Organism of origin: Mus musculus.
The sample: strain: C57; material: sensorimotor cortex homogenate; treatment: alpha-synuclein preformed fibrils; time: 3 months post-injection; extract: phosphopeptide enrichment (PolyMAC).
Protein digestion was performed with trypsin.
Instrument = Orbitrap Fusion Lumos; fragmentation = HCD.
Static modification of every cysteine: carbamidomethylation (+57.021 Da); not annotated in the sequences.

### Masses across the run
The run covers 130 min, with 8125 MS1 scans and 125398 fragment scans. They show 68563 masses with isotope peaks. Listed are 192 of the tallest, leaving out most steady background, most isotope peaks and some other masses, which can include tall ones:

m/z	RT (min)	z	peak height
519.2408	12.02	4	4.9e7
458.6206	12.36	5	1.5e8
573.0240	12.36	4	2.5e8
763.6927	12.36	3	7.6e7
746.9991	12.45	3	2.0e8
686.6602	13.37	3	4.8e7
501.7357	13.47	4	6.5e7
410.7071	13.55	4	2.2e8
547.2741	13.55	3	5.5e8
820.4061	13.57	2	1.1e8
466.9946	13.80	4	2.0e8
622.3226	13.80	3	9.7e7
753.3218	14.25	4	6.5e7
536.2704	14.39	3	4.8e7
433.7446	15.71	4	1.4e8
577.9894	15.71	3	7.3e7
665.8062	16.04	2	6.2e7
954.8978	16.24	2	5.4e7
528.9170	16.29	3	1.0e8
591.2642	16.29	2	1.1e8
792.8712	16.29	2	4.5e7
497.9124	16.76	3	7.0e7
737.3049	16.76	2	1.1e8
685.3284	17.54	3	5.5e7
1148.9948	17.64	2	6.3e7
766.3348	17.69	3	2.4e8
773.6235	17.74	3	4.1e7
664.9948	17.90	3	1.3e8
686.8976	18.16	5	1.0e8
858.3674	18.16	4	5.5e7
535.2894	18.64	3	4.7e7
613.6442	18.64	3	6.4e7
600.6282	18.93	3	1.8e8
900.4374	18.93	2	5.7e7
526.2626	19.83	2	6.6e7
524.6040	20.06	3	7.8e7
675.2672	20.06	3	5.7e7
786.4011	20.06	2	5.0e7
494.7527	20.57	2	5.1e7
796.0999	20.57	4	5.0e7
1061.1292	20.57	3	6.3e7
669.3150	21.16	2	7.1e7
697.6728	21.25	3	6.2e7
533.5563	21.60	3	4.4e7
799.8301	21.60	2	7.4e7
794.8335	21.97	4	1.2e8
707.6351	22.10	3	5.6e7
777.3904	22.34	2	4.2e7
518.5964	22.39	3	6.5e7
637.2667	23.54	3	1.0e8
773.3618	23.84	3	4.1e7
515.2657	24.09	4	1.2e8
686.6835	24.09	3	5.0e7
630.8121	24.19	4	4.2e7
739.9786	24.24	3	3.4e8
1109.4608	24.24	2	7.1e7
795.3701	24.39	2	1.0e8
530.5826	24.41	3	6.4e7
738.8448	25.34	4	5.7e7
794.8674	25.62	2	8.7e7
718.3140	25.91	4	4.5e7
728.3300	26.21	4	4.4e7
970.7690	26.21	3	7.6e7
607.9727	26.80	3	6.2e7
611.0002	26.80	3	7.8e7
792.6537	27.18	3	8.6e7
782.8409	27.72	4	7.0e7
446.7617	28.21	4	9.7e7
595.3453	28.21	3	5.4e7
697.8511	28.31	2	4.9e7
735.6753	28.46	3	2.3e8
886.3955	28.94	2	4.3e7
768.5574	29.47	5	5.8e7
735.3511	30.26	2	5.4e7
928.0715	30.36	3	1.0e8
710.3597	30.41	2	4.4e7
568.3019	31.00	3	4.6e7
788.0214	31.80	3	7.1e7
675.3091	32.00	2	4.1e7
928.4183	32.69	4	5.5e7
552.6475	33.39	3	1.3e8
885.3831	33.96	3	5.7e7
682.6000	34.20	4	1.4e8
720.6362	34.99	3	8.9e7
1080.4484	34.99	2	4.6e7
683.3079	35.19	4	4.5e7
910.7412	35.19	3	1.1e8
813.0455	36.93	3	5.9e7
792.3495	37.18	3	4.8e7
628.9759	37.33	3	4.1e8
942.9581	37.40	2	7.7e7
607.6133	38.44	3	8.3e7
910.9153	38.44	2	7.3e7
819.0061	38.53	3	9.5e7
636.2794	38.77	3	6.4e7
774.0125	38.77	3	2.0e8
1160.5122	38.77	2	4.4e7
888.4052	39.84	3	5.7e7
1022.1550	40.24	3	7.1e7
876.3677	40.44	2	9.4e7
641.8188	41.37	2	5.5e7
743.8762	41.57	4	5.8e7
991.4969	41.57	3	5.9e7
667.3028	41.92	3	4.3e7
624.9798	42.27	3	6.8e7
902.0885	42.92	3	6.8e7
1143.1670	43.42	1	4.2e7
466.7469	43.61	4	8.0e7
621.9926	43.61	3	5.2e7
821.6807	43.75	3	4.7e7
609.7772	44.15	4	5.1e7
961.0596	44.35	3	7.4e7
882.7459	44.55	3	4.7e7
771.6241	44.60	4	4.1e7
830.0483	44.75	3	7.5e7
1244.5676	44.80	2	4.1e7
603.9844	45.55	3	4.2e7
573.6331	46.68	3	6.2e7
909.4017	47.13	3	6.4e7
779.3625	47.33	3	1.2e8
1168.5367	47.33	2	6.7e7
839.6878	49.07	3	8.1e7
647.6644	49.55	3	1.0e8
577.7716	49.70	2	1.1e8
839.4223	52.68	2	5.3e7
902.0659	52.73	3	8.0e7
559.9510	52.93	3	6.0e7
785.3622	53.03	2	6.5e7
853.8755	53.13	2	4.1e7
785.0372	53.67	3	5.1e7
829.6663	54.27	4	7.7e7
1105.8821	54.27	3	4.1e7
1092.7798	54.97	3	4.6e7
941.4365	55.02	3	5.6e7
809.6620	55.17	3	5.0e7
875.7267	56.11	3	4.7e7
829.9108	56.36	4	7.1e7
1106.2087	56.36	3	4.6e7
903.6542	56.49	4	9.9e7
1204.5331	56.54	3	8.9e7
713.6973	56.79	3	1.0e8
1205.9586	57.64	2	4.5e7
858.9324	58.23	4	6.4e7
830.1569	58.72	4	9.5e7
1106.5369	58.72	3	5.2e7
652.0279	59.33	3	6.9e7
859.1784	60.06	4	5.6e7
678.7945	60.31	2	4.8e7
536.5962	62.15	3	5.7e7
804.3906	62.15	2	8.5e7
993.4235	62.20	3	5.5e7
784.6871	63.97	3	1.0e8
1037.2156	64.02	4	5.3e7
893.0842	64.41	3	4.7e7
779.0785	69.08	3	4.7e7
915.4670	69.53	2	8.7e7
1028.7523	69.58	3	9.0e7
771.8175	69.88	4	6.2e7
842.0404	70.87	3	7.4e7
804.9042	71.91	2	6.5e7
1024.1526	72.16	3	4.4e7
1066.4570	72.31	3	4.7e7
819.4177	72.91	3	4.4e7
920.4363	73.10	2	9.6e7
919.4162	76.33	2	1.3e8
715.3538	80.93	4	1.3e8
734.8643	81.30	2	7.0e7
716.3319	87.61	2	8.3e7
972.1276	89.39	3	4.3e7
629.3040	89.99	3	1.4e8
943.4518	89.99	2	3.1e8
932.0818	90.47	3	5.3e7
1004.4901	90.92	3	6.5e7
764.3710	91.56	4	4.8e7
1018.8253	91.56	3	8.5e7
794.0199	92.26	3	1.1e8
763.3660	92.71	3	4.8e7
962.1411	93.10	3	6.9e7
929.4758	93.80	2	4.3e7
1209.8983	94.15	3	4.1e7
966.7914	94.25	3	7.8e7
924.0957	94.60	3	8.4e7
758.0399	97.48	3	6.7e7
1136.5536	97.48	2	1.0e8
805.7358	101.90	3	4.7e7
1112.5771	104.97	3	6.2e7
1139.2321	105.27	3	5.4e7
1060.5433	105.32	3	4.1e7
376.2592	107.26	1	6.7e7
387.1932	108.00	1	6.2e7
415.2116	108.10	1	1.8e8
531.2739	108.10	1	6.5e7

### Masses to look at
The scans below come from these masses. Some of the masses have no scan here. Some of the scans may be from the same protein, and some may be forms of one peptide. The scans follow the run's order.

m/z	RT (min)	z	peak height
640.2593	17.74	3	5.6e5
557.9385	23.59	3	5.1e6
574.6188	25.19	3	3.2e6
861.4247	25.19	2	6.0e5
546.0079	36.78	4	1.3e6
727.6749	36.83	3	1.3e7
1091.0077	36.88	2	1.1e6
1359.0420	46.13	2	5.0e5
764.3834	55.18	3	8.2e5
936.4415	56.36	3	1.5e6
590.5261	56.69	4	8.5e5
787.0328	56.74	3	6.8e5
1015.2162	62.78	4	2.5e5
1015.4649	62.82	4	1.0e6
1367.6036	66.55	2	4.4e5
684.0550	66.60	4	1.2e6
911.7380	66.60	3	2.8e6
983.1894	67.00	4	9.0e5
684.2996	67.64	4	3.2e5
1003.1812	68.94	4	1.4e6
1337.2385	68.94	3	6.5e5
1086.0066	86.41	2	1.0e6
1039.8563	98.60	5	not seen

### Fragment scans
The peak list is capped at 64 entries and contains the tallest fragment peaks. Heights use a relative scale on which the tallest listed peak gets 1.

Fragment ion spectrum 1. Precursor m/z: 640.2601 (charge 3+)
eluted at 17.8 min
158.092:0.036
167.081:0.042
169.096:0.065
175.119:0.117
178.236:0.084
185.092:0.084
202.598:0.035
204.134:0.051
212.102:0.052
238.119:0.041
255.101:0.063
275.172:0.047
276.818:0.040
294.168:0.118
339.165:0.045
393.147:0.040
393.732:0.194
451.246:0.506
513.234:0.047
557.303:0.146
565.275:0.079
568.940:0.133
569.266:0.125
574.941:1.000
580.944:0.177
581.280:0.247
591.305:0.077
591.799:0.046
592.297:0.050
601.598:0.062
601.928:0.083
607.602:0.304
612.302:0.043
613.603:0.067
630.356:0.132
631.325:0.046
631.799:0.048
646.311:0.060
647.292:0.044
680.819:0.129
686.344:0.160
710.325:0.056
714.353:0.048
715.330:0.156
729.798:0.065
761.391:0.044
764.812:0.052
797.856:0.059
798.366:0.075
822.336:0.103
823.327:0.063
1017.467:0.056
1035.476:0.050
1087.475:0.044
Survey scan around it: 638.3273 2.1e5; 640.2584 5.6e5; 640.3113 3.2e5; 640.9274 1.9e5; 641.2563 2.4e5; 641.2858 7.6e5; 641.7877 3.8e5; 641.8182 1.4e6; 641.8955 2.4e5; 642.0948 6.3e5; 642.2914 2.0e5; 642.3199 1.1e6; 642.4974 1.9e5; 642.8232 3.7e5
Best hit: RHS(+79.97)S(+79.97)GSMDDRPSISAR
Posterior probability: 65%
Competing matches: RHS(+79.97)SGS(+79.97)MDDRPSISAR, 25%
Positional isomers that this scan does not fully resolve.
From: Small G protein signaling modulator 1 (Sgsm1, Q8BPQ7)
Interpreted peaks, taking the likeliest candidate: 158.092 (y1-NH3), 175.119 (y1), 294.168 (b2), 393.732 (y7(2+)), 451.246 (y8(2+)), 565.275 (y10-H2O(2+)), 607.602 (parent-H3PO4(3+)), 630.356 (y6), 646.311 (y12(2+)), 680.819 (y13-H3PO4(2+)), 729.798 (y13(2+))

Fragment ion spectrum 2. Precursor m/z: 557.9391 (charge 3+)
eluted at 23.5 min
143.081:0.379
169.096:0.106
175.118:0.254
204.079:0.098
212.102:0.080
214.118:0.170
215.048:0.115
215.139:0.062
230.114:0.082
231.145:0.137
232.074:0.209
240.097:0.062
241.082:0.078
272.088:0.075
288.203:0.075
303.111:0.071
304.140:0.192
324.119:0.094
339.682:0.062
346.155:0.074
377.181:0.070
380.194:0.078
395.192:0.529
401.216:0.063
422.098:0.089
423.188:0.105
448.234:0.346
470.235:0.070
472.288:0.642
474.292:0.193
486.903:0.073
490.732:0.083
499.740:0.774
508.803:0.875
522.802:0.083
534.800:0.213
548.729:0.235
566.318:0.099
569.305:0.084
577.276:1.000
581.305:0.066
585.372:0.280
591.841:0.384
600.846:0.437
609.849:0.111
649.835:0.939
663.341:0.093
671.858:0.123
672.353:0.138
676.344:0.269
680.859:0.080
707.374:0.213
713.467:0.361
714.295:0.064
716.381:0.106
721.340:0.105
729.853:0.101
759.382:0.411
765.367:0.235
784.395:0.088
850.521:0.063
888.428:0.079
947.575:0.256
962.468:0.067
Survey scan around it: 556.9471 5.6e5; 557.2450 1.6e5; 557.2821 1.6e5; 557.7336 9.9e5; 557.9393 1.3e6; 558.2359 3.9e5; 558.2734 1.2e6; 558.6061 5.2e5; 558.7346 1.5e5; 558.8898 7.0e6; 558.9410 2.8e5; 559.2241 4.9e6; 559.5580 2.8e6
Best hit: AAACPSS(+79.97)PHKIPLSR
Posterior probability: 98%
Competing matches: nothing close
From: SLIT-ROBO Rho GTPase-activating protein 3 (Srgap3, Q812A2)
Interpreted peaks: 143.081 (b2), 175.118 (y1), 204.079 (int(AC-CO)), 214.118 (b3), 232.074 (int(AC)), 303.111 (int(AAC)), 472.288 (y4), 474.292 (y8(2+)), 486.903 (y12(3+)), 508.803 (y9-H3PO4(2+)), 585.372 (y5), 600.846 (y11-H3PO4(2+)), 649.835 (y11(2+)), 680.859 (y12-H3PO4(2+)), 713.467 (y6), 714.295 (int(PSS(+79.97)PHK)), 716.381 (y13-H3PO4(2+)), 721.340 (y12-NH3(2+)), 729.853 (y12(2+)), 765.367 (y13(2+)), 850.521 (y7), 947.575 (y8)

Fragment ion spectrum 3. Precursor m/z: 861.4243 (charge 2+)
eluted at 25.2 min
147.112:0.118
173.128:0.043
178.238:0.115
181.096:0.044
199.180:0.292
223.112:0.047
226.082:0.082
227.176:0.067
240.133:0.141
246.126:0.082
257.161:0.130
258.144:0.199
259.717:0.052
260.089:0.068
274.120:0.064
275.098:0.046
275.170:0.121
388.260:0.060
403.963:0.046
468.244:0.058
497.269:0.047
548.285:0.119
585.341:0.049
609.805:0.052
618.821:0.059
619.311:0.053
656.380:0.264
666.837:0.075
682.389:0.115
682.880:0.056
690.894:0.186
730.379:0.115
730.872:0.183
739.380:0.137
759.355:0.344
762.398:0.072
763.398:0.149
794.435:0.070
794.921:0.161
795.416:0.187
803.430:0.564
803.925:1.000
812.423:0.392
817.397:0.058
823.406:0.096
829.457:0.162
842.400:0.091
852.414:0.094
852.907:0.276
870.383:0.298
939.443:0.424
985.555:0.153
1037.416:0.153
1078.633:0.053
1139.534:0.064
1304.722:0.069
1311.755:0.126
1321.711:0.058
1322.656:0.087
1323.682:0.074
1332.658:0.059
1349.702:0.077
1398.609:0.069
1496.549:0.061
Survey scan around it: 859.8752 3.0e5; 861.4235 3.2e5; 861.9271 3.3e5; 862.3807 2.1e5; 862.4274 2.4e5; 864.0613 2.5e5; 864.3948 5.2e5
Best hit: QDS(+79.97)PTKRPALCIQK
Posterior probability: 99%
Competing matches: nothing close
From: Small G protein signaling modulator 1 (Sgsm1, Q8BPQ7)
Interpreted peaks: 147.112 (y1), 226.082 (b2-H2O), 257.161 (y2-H2O), 258.144 (y2-NH3), 275.170 (y2), 548.285 (y4), 656.380 (y11(2+)), 690.894 (y12-H3PO4(2+)), 730.872 (y12-H2O(2+)), 739.380 (b13-H3PO4(2+)), 829.457 (y7), 852.414 (parent-H2O(2+)), 852.907 (parent-NH3(2+)), 985.555 (y8), 1311.755 (y11), 1349.702 (b12-H3PO4)

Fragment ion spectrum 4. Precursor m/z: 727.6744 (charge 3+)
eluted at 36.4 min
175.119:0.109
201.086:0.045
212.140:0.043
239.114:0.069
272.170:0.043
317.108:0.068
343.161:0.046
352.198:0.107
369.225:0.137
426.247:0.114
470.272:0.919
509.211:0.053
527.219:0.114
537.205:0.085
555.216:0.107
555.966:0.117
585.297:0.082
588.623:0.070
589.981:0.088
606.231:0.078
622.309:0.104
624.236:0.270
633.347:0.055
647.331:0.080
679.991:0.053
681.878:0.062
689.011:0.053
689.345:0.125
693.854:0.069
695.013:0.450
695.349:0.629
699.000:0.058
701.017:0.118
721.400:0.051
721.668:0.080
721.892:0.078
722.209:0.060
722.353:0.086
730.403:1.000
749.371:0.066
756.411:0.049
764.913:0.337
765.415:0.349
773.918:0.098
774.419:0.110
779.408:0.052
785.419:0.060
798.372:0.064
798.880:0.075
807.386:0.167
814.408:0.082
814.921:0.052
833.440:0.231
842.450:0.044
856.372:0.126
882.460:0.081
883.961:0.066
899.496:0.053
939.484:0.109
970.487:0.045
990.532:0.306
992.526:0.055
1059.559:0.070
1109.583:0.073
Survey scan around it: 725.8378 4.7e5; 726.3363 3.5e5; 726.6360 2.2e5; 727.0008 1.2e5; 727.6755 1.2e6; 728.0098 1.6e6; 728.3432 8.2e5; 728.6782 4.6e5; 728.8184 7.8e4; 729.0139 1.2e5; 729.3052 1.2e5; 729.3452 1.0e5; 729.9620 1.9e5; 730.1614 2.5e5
Best hit: SGGDTHS(+79.97)PPRGLGPSIDTPPR
Posterior probability: 98%
Competing matches: nothing close
From: SLIT-ROBO Rho GTPase-activating protein 3 (Srgap3, Q812A2)
Interpreted peaks: 175.119 (y1), 239.114 (int(TH)), 272.170 (y2), 317.108 (b4), 352.198 (y3-NH3), 369.225 (y3), 470.272 (y4), 527.219 (a6), 537.205 (b6-H2O), 555.216 (b6), 585.297 (y5), 624.236 (b7-H3PO4), 633.347 (y12(2+)), 681.878 (y13(2+)), 695.013 (parent-H3PO4(3+)), 695.349 (parent-H3PO4(3+) iso1), 721.400 (y14-H2O(2+)), 721.668 (parent-H2O(3+)), 721.892 (y14-NH3(2+)), 722.209 (b7), 730.403 (y14(2+)), 764.913 (y15-H3PO4(2+)), 765.415 (y15-H3PO4(2+) iso1), 785.419 (y7), 807.386 (b17-H3PO4(2+)), 833.440 (y16-H3PO4(2+)), 856.372 (b17(2+)), 882.460 (y8), 883.961 (y17-H3PO4(2+)), 939.484 (y9), 1109.583 (y11)

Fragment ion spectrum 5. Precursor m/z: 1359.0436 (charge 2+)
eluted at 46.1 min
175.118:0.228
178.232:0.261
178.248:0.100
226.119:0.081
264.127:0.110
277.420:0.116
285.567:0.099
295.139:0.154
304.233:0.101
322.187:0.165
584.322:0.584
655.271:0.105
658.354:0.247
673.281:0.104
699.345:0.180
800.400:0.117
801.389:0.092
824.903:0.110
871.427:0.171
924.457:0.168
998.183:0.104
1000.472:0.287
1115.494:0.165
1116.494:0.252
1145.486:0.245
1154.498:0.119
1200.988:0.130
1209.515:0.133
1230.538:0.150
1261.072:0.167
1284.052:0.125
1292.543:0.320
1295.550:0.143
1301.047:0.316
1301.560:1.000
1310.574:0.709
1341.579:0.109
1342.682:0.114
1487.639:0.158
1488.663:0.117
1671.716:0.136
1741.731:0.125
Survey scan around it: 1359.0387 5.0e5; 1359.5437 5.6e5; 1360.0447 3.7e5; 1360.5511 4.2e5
Best hit: SPQGSSESTSS(+79.97)DKEDDEATDYVFR
Posterior probability: 55%
Competing matches: SPQGSSESTS(+79.97)SDKEDDEATDYVFR, 15%; SPQGSSES(+79.97)TSSDKEDDEATDYVFR, 10%; SPQGSSEST(+79.97)SSDKEDDEATDYVFR, 10%
Positional isomers that this scan does not fully resolve.
From: Small G protein signaling modulator 1 (Sgsm1, Q8BPQ7)
Interpreted peaks, taking the likeliest candidate: 175.118 (y1), 295.139 (b3-H2O), 322.187 (y2), 584.322 (y4), 655.271 (b7-H2O), 673.281 (b7), 699.345 (y5), 800.400 (y6), 871.427 (y7), 1000.472 (y8), 1115.494 (y9), 1230.538 (y10), 1341.579 (y11-H2O), 1487.639 (y12), 1671.716 (y14-H3PO4)

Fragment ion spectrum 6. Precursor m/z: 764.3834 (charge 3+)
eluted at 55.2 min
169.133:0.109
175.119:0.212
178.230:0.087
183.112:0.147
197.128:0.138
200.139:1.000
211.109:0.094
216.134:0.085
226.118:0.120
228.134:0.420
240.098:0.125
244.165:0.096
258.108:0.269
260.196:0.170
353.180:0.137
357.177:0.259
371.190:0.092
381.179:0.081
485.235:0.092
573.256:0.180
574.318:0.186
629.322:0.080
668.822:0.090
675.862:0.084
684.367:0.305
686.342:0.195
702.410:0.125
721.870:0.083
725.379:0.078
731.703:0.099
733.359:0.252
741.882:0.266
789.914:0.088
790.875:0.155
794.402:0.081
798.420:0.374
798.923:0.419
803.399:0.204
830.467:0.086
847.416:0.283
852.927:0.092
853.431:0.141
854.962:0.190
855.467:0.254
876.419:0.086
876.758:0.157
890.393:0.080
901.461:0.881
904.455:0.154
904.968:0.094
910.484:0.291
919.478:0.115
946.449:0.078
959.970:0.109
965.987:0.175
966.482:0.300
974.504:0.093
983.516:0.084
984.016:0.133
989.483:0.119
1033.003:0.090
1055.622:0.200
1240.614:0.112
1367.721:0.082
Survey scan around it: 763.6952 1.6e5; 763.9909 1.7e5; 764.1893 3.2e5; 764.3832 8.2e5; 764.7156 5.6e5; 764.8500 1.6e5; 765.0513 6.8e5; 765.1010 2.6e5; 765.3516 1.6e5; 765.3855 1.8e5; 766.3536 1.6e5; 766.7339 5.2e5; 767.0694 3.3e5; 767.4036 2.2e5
Best hit: NLEQILN(+0.98)GGES(+79.97)PKQKGQEIK
Posterior probability: 90%
Competing matches: nothing close
From: Striatin-3 (Strn3, Q9ERG2)
Interpreted peaks: 200.139 (a2), 211.109 (b2-NH3), 228.134 (b2), 240.098 (int(EQ-H2O)), 258.108 (int(EQ)), 260.196 (y2), 353.180 (int(LEQ-H2O)), 357.177 (b3), 371.190 (int(LEQ)), 485.235 (b4), 574.318 (y5), 684.367 (y13-H3PO4(2+)), 702.410 (y6), 733.359 (y13(2+)), 741.882 (y14-H3PO4(2+)), 790.875 (y14(2+)), 798.420 (y15-H3PO4(2+)), 798.923 (y15-H3PO4(2+) iso1), 830.467 (y7), 847.416 (y15(2+)), 854.962 (y16-H3PO4(2+)), 855.467 (y16-H3PO4(2+) iso1), 983.516 (y18-H3PO4(2+)), 984.016 (y18-H3PO4(2+) iso1), 1055.622 (y9), 1367.721 (y13-H3PO4)

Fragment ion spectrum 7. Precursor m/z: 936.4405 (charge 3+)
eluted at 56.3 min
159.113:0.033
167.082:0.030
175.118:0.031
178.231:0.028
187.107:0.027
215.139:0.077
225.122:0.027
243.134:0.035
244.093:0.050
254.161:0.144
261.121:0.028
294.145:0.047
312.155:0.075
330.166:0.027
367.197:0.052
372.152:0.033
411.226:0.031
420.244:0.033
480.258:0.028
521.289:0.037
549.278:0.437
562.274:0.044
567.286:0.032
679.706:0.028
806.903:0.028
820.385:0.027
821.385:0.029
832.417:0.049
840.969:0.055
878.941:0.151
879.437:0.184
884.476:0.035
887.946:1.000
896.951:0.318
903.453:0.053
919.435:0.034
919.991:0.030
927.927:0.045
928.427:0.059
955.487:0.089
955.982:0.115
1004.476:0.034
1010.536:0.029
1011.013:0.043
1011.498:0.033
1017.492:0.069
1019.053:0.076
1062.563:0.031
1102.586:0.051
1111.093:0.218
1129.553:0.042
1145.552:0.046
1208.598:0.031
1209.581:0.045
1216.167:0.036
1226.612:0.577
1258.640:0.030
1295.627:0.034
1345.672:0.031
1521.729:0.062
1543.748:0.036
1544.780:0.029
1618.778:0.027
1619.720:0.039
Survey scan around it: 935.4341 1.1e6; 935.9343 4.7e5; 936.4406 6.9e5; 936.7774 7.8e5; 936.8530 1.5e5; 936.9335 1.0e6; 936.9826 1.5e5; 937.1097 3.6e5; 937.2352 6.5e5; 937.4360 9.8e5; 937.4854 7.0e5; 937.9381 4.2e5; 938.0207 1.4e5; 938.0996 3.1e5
Best hit: ELSVQDQPSLS(+79.97)PTSLQNASSHTTTAK
Posterior probability: 95%
Competing matches: nothing close
From: CCR4-NOT transcription complex subunit 4 (Cnot4, Q8BT14)
Interpreted peaks: 215.139 (a2), 225.122 (b2-H2O), 243.134 (b2), 312.155 (b3-H2O), 330.166 (b3), 411.226 (b4-H2O), 420.244 (y4), 521.289 (y5), 806.903 (y16-H3PO4(2+)), 832.417 (y8), 903.453 (y9), 955.487 (y19-H3PO4(2+)), 955.982 (y19-H3PO4(2+) iso1), 1004.476 (y19(2+)), 1017.492 (y10), 1145.552 (y11), 1258.640 (y12), 1345.672 (y13)

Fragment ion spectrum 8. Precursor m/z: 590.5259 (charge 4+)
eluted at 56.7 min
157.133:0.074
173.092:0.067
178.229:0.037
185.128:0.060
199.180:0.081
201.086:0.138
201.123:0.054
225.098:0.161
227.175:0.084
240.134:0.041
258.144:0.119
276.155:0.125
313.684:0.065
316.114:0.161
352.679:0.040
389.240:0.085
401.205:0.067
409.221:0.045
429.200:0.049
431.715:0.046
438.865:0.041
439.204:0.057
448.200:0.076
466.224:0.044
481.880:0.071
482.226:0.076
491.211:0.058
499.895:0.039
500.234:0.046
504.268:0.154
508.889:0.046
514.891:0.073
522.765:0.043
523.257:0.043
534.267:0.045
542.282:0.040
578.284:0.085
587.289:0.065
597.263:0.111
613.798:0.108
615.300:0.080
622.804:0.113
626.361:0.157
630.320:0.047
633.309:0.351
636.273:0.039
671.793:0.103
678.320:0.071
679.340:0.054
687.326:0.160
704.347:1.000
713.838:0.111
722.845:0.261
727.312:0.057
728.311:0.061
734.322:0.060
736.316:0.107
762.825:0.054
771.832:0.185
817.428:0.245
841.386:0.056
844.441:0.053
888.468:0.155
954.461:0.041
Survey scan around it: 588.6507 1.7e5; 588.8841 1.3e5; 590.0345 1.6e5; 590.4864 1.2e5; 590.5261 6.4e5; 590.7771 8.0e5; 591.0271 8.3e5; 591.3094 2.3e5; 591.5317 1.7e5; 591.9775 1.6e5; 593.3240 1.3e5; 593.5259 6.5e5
Best hit: HSSLGDHKS(+79.97)LEAEALAEDIEK
Posterior probability: 98%
Competing matches: nothing close
From: SLIT-ROBO Rho GTPase-activating protein 3 (Srgap3, Q812A2)
Interpreted peaks: 157.133 (int(AL-CO)), 173.092 (int(EA-CO)), 185.128 (int(AL)), 201.086 (int(EA)), 201.123 (int(SL)), 225.098 (b2), 258.144 (y2-H2O), 276.155 (y2), 316.114 (int(AED)), 352.679 (y6(2+)), 389.240 (y3), 409.221 (y7(2+)), 429.200 (int(LAED)), 431.715 (b8(2+)), 448.200 (b12(3+)), 466.224 (b9-H3PO4(2+)), 491.211 (b13(3+)), 504.268 (y4), 514.891 (b14(3+)), 522.765 (b10-H3PO4(2+)), 587.289 (b11-H3PO4(2+)), 597.263 (b6), 615.300 (y5-H2O), 622.804 (b12-H3PO4(2+)), 633.309 (y5), 636.273 (b11(2+)), 671.793 (b12(2+)), 687.326 (y6-NH3), 704.347 (y6), 722.845 (b14-H3PO4(2+)), 727.312 (b13-H2O(2+)), 734.322 (b7), 736.316 (b13(2+)), 762.825 (b14-H2O(2+)), 771.832 (b14(2+)), 817.428 (y7), 888.468 (y8)

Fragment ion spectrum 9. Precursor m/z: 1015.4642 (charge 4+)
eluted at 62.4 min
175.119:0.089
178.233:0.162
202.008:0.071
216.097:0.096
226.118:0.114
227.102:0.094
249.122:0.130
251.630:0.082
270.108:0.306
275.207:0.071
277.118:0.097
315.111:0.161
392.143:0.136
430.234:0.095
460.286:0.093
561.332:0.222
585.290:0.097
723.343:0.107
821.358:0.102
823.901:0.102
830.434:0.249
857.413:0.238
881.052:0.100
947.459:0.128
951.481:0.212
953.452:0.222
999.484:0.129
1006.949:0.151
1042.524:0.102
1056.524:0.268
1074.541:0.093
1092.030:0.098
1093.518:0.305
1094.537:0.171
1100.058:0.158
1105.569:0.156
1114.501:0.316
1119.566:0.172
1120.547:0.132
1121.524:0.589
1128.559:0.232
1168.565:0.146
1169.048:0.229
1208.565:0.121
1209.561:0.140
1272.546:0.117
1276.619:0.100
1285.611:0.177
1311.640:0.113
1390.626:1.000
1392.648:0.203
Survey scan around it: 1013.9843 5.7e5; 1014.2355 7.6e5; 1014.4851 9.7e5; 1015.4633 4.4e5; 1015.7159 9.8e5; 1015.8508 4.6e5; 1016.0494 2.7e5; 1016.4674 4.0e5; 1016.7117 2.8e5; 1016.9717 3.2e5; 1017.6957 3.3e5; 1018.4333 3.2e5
Best hit: FEDYLREPAPGDPGCGPEELRPPS(+79.97)PASPEGPDTGQKK selected as M+1
Posterior probability: 70%
Competing matches: FEDYLREPAPGDPGCGPEELRPPSPAS(+79.97)PEGPDTGQKK selected as M+1, 20%
Positional isomers that this scan does not fully resolve.
From: Oxidation resistance protein 1 (Oxr1, E9Q0A7)
Interpreted peaks, taking the likeliest candidate: 226.118 (int(APG)), 227.102 (int(EP)), 249.122 (a2), 270.108 (int(PGD)), 275.207 (y2), 277.118 (b2), 315.111 (int(PGC)), 392.143 (b3), 460.286 (y4), 561.332 (y5), 830.434 (y8), 1056.524 (y10), 1100.058 (y21-H3PO4(2+)), 1121.524 (b9), 1128.559 (y22-H3PO4(2+)), 1169.048 (y22-NH3(2+)), 1208.565 (y23-H3PO4(2+)), 1285.611 (y25-H3PO4(2+)), 1311.640 (y13), 1390.626 (b12)

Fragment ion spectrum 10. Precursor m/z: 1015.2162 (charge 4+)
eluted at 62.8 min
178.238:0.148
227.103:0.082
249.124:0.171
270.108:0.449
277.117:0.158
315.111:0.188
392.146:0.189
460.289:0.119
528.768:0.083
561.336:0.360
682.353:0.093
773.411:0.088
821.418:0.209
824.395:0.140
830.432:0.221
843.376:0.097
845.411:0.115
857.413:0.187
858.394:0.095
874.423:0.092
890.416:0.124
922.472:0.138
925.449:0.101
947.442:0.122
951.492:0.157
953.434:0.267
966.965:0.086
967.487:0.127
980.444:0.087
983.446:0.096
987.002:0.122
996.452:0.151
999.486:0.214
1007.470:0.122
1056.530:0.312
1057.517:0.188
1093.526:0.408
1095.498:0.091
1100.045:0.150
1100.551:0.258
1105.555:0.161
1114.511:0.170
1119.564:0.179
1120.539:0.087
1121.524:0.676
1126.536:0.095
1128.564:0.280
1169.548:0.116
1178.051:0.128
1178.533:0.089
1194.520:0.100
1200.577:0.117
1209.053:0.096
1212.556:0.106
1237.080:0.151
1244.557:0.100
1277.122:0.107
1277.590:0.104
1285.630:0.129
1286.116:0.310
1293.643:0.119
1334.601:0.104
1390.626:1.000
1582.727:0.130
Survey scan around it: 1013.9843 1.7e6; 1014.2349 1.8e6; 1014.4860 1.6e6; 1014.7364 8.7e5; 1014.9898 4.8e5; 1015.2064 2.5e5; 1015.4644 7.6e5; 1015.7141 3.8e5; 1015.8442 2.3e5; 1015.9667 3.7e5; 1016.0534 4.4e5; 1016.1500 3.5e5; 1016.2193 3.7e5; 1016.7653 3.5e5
Best hit: FEDYLREPAPGDPGCGPEELRPPSPAS(+79.97)PEGPDTGQKK
Posterior probability: 65%
Competing matches: FEDYLREPAPGDPGCGPEELRPPS(+79.97)PASPEGPDTGQKK, 25%
Positional isomers that this scan does not fully resolve.
From: Oxidation resistance protein 1 (Oxr1, E9Q0A7)
Interpreted peaks, taking the likeliest candidate: 227.103 (int(EP)), 249.124 (a2), 270.108 (int(PGD)), 277.117 (b2), 315.111 (int(PGC)), 392.146 (b3), 460.289 (y4), 528.768 (y10(2+)), 561.336 (y5), 773.411 (y7), 824.395 (b6), 830.432 (y8), 922.472 (y18-H3PO4(2+)), 953.434 (b7), 987.002 (y19-H3PO4(2+)), 1056.530 (y10), 1093.526 (a9), 1100.045 (y21-H3PO4(2+)), 1100.551 (y21-H3PO4(2+) iso1), 1121.524 (b9), 1128.564 (y22-H3PO4(2+)), 1200.577 (b10-H2O), 1237.080 (y24-H3PO4(2+)), 1285.630 (y25-H3PO4(2+)), 1293.643 (y13-H3PO4), 1334.601 (y25(2+)), 1390.626 (b12)

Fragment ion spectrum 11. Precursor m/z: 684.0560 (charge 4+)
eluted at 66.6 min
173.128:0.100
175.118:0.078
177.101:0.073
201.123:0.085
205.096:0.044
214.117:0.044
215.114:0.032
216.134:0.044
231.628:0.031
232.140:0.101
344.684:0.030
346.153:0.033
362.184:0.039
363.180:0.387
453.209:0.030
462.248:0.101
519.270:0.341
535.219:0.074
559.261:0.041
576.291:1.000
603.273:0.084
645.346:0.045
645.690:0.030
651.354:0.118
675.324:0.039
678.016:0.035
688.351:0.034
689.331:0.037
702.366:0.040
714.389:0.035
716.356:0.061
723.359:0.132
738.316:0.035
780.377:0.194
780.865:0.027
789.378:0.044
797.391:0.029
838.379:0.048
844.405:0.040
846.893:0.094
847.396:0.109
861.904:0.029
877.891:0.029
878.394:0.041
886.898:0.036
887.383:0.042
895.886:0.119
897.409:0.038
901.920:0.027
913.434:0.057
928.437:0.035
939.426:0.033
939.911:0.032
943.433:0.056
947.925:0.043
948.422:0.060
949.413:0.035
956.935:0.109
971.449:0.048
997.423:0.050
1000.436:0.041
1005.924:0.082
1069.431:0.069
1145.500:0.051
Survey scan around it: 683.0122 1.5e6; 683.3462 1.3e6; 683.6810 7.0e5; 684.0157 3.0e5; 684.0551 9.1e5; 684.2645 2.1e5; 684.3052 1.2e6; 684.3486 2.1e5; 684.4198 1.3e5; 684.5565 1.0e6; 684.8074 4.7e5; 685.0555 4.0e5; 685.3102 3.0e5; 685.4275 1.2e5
Best hit: ASSKNDLQS(+79.97)PTEHISDYGFGGVMGR
Posterior probability: 98%
Competing matches: nothing close
From: SLIT-ROBO Rho GTPase-activating protein 3 (Srgap3, Q812A2)
Interpreted peaks: 173.128 (int(IS-CO)), 175.118 (y1), 177.101 (int(GF-CO)), 201.123 (int(IS)), 205.096 (int(GF)), 214.117 (int(GGV)), 215.114 (y2-NH3), 216.134 (int(SK)), 231.628 (y4(2+)), 232.140 (y2), 346.153 (y3-NH3), 362.184 (y7(2+)), 363.180 (y3), 453.209 (int(HISD)), 462.248 (y4), 519.270 (y5), 559.261 (y6-NH3), 576.291 (y6), 603.273 (b6), 716.356 (b7), 723.359 (y7), 738.316 (b13(2+)), 780.377 (y8), 789.378 (b15-H3PO4(2+)), 846.893 (b16-H3PO4(2+)), 847.396 (b16-H3PO4(2+) iso1), 861.904 (y16(2+)), 895.886 (b16(2+)), 913.434 (b9-H3PO4), 956.935 (b18-H3PO4(2+)), 1005.924 (b18(2+)), 1145.500 (y11)

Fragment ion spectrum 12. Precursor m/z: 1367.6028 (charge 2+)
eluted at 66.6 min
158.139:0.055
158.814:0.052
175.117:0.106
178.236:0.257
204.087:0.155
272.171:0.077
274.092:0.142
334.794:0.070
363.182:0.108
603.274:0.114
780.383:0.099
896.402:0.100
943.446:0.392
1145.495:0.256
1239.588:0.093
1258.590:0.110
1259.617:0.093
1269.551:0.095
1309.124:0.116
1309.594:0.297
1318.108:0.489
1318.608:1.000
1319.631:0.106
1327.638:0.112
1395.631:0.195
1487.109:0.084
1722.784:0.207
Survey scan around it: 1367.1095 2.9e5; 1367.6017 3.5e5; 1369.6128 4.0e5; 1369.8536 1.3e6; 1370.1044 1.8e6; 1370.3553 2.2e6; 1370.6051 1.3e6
Best hit: ASSKNDLQS(+79.97)PTEHISDYGFGGVMGR selected as M+1
Posterior probability: 85%
Competing matches: nothing close
From: SLIT-ROBO Rho GTPase-activating protein 3 (Srgap3, Q812A2)
Interpreted peaks: 175.117 (y1), 363.182 (y3), 603.274 (b6), 780.383 (y8), 896.402 (y17-H3PO4(2+)), 943.446 (y9), 1145.495 (y11), 1258.590 (y12), 1318.108 (parent-H3PO4(2+)), 1318.608 (parent-H3PO4(2+) iso1), 1395.631 (y13), 1722.784 (y16)

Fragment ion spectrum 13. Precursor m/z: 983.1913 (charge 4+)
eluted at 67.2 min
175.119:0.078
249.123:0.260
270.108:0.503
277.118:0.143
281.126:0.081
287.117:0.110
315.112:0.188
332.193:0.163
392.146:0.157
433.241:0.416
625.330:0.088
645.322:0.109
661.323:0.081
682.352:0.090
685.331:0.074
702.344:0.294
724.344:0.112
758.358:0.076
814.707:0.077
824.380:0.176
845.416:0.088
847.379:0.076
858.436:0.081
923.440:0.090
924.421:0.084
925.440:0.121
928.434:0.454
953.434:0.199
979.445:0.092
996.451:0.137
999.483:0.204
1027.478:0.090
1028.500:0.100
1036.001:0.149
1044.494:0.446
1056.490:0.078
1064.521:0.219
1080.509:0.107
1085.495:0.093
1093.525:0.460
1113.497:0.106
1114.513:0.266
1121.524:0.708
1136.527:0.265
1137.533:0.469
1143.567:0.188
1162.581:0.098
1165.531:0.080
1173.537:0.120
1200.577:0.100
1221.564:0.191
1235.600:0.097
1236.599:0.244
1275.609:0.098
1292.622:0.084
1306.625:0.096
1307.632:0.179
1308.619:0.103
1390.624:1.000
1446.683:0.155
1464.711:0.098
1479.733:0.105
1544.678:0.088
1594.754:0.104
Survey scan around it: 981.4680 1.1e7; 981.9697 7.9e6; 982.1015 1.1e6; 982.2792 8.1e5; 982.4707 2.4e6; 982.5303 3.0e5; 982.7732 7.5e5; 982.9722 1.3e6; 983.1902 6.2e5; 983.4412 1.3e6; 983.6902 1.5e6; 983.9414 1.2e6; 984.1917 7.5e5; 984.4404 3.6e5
Best hit: FEDYLREPAPGDPGCGPEELRPPSPAS(+79.97)PEGPDTGQK
Posterior probability: 75%
Competing matches: FEDYLREPAPGDPGCGPEELRPPS(+79.97)PASPEGPDTGQK, 25%
Positional isomers that this scan does not fully resolve.
From: Oxidation resistance protein 1 (Oxr1, E9Q0A7)
Interpreted peaks, taking the likeliest candidate: 249.123 (a2), 270.108 (int(PGD)), 277.118 (b2), 315.112 (int(PGC)), 332.193 (y3), 392.146 (b3), 433.241 (y4), 625.330 (int(PEELR)), 645.322 (y6), 702.344 (y7), 824.380 (b6), 847.379 (y24(3+)), 858.436 (y17-H3PO4(2+)), 925.440 (a7), 928.434 (y9), 953.434 (b7), 1027.478 (y19-H2O(2+)), 1036.001 (y20-H3PO4(2+)), 1064.521 (y21-H3PO4(2+)), 1093.525 (a9), 1113.497 (y21(2+)), 1121.524 (b9), 1165.531 (y12-H3PO4), 1200.577 (b10-H2O), 1221.564 (y24-H3PO4(2+)), 1275.609 (b11), 1390.624 (b12), 1446.683 (y15-H3PO4), 1544.678 (b14)

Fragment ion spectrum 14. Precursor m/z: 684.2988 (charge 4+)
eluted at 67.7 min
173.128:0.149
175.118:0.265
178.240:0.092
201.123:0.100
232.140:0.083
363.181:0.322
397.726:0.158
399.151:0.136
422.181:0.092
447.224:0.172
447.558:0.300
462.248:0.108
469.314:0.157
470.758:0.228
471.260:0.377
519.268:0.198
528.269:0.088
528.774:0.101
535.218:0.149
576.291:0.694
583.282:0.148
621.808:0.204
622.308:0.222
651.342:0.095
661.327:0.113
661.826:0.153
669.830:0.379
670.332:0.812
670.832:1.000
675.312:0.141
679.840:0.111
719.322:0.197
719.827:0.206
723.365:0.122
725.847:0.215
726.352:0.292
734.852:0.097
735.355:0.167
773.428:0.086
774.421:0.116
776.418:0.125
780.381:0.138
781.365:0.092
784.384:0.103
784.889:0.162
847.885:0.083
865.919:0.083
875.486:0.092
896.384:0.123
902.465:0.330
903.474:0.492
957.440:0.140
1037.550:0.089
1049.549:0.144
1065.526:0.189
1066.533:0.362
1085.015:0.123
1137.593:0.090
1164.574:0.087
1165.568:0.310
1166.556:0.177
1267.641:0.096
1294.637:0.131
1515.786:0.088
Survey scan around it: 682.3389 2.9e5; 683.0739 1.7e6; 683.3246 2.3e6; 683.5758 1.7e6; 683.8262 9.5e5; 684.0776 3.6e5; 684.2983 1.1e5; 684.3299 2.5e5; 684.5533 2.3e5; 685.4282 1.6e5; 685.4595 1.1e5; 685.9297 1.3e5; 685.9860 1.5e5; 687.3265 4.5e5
Best hit: ASS(+79.97)KN(+0.98)DLQSPTEHISDYGFGGVMGR
Posterior probability: 45%
Competing matches: ASSKNDLQS(+79.97)PTEHISDYGFGGVMGR selected as M+1, 20%; ASS(+79.97)KNDLQ(+0.98)SPTEHISDYGFGGVMGR, 10%
From: SLIT-ROBO Rho GTPase-activating protein 3 (Srgap3, Q812A2), if the peptide is right
Interpreted peaks, taking the likeliest candidate: 175.118 (y1), 232.140 (y2), 363.181 (y3), 399.151 (b7(2+)), 462.248 (y4), 519.268 (y5), 576.291 (y6), 723.365 (y7), 780.381 (y8), 896.384 (b16(2+)), 957.440 (b18-H3PO4(2+))

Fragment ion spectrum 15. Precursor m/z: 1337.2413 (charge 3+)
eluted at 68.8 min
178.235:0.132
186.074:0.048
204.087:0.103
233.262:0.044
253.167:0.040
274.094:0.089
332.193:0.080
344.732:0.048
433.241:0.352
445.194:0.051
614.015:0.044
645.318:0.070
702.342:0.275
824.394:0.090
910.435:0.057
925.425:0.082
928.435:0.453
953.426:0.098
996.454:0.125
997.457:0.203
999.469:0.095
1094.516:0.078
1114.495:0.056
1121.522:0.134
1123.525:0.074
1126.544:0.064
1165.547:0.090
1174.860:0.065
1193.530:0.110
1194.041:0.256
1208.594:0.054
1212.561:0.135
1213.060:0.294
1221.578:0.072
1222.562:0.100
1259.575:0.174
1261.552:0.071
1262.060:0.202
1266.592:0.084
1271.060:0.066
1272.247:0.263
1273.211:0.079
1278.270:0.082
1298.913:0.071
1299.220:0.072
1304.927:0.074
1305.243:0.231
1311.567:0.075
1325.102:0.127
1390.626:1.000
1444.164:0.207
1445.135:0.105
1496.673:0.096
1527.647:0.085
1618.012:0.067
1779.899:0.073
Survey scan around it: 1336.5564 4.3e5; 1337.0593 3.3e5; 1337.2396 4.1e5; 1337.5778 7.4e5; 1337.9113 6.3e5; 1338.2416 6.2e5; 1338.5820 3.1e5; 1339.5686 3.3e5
Best hit: FEDYLREPAPGDPGCGPEELRPPS(+79.97)PAS(+79.97)PEGPDTGQK
Posterior probability: 90%
Competing matches: nothing close
From: Oxidation resistance protein 1 (Oxr1, E9Q0A7)
Interpreted peaks: 332.193 (y3), 433.241 (y4), 645.318 (y6), 702.342 (y7), 824.394 (b6), 910.435 (y9-H2O), 928.435 (y9), 953.426 (b7), 997.457 (y10-H3PO4), 1121.522 (b9), 1165.547 (y12-H3PO4), 1193.530 (b21(2+)), 1194.041 (b21(2+) iso1), 1261.552 (y24-H3PO4(2+)), 1262.060 (y24-H3PO4(2+) iso1), 1325.102 (b24-H3PO4(2+)), 1390.626 (b12)

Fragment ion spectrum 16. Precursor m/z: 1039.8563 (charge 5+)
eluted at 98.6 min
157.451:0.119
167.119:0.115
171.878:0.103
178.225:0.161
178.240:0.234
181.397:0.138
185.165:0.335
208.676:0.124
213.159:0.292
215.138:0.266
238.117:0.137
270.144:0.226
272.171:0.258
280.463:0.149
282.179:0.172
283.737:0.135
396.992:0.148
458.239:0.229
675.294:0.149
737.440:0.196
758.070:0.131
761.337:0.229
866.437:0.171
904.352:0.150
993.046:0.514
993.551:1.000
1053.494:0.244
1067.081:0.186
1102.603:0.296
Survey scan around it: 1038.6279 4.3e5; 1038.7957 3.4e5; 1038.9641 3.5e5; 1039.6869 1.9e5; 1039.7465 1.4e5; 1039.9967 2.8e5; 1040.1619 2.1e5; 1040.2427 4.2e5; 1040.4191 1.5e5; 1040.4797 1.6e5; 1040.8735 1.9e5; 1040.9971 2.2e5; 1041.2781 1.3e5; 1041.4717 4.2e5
Best hit: no reliable match

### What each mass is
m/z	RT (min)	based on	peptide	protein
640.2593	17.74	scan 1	RHS(+79.97)S(+79.97)GSMDDRPSISAR (site uncertain)	Sgsm1
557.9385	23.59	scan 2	AAACPSS(+79.97)PHKIPLSR	Srgap3
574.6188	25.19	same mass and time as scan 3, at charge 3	QDS(+79.97)PTKRPALCIQK	Sgsm1
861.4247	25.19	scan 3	QDS(+79.97)PTKRPALCIQK	Sgsm1
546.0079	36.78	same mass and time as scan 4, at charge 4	SGGDTHS(+79.97)PPRGLGPSIDTPPR	Srgap3
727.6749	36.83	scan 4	SGGDTHS(+79.97)PPRGLGPSIDTPPR	Srgap3
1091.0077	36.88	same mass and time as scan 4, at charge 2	SGGDTHS(+79.97)PPRGLGPSIDTPPR	Srgap3
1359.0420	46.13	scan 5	SPQGSSESTSS(+79.97)DKEDDEATDYVFR (site uncertain)	Sgsm1
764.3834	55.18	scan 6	NLEQILN(+0.98)GGES(+79.97)PKQKGQEIK	Strn3
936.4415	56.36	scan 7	ELSVQDQPSLS(+79.97)PTSLQNASSHTTTAK	Cnot4
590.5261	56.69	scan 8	HSSLGDHKS(+79.97)LEAEALAEDIEK	Srgap3
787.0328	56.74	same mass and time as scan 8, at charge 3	HSSLGDHKS(+79.97)LEAEALAEDIEK	Srgap3
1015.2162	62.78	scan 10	FEDYLREPAPGDPGCGPEELRPPSPAS(+79.97)PEGPDTGQKK (site uncertain)	Oxr1
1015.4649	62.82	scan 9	FEDYLREPAPGDPGCGPEELRPPS(+79.97)PASPEGPDTGQKK selected as M+1 (site uncertain)	Oxr1
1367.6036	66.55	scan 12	ASSKNDLQS(+79.97)PTEHISDYGFGGVMGR selected as M+1	Srgap3
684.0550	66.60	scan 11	ASSKNDLQS(+79.97)PTEHISDYGFGGVMGR	Srgap3
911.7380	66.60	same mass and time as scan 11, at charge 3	ASSKNDLQS(+79.97)PTEHISDYGFGGVMGR	Srgap3
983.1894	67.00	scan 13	FEDYLREPAPGDPGCGPEELRPPSPAS(+79.97)PEGPDTGQK (site uncertain)	Oxr1
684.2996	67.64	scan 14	ASS(+79.97)KN(+0.98)DLQSPTEHISDYGFGGVMGR (only a guess)	Srgap3, if the peptide is right
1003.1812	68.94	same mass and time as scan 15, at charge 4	FEDYLREPAPGDPGCGPEELRPPS(+79.97)PAS(+79.97)PEGPDTGQK	Oxr1
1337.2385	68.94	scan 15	FEDYLREPAPGDPGCGPEELRPPS(+79.97)PAS(+79.97)PEGPDTGQK	Oxr1
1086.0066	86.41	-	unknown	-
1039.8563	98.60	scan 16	unknown	-

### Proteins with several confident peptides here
- Scans 1, 3 and 5: 3 peptides of Small G protein signaling modulator 1 (Sgsm1, Q8BPQ7). These scans cover residues 213-242 and 397-420 of its 1093 residues.
- Scans 2, 4, 8, 11 and 12: 4 peptides of SLIT-ROBO Rho GTPase-activating protein 3 (Srgap3, Q812A2). These scans cover residues 829-853, 868-903 and 946-966 of its 1099 residues. Scan 14 may belong here too.
- Scans 9, 10, 13 and 15: 2 peptides of Oxidation resistance protein 1 (Oxr1, E9Q0A7). These scans cover residues 36-72 of its 832 residues.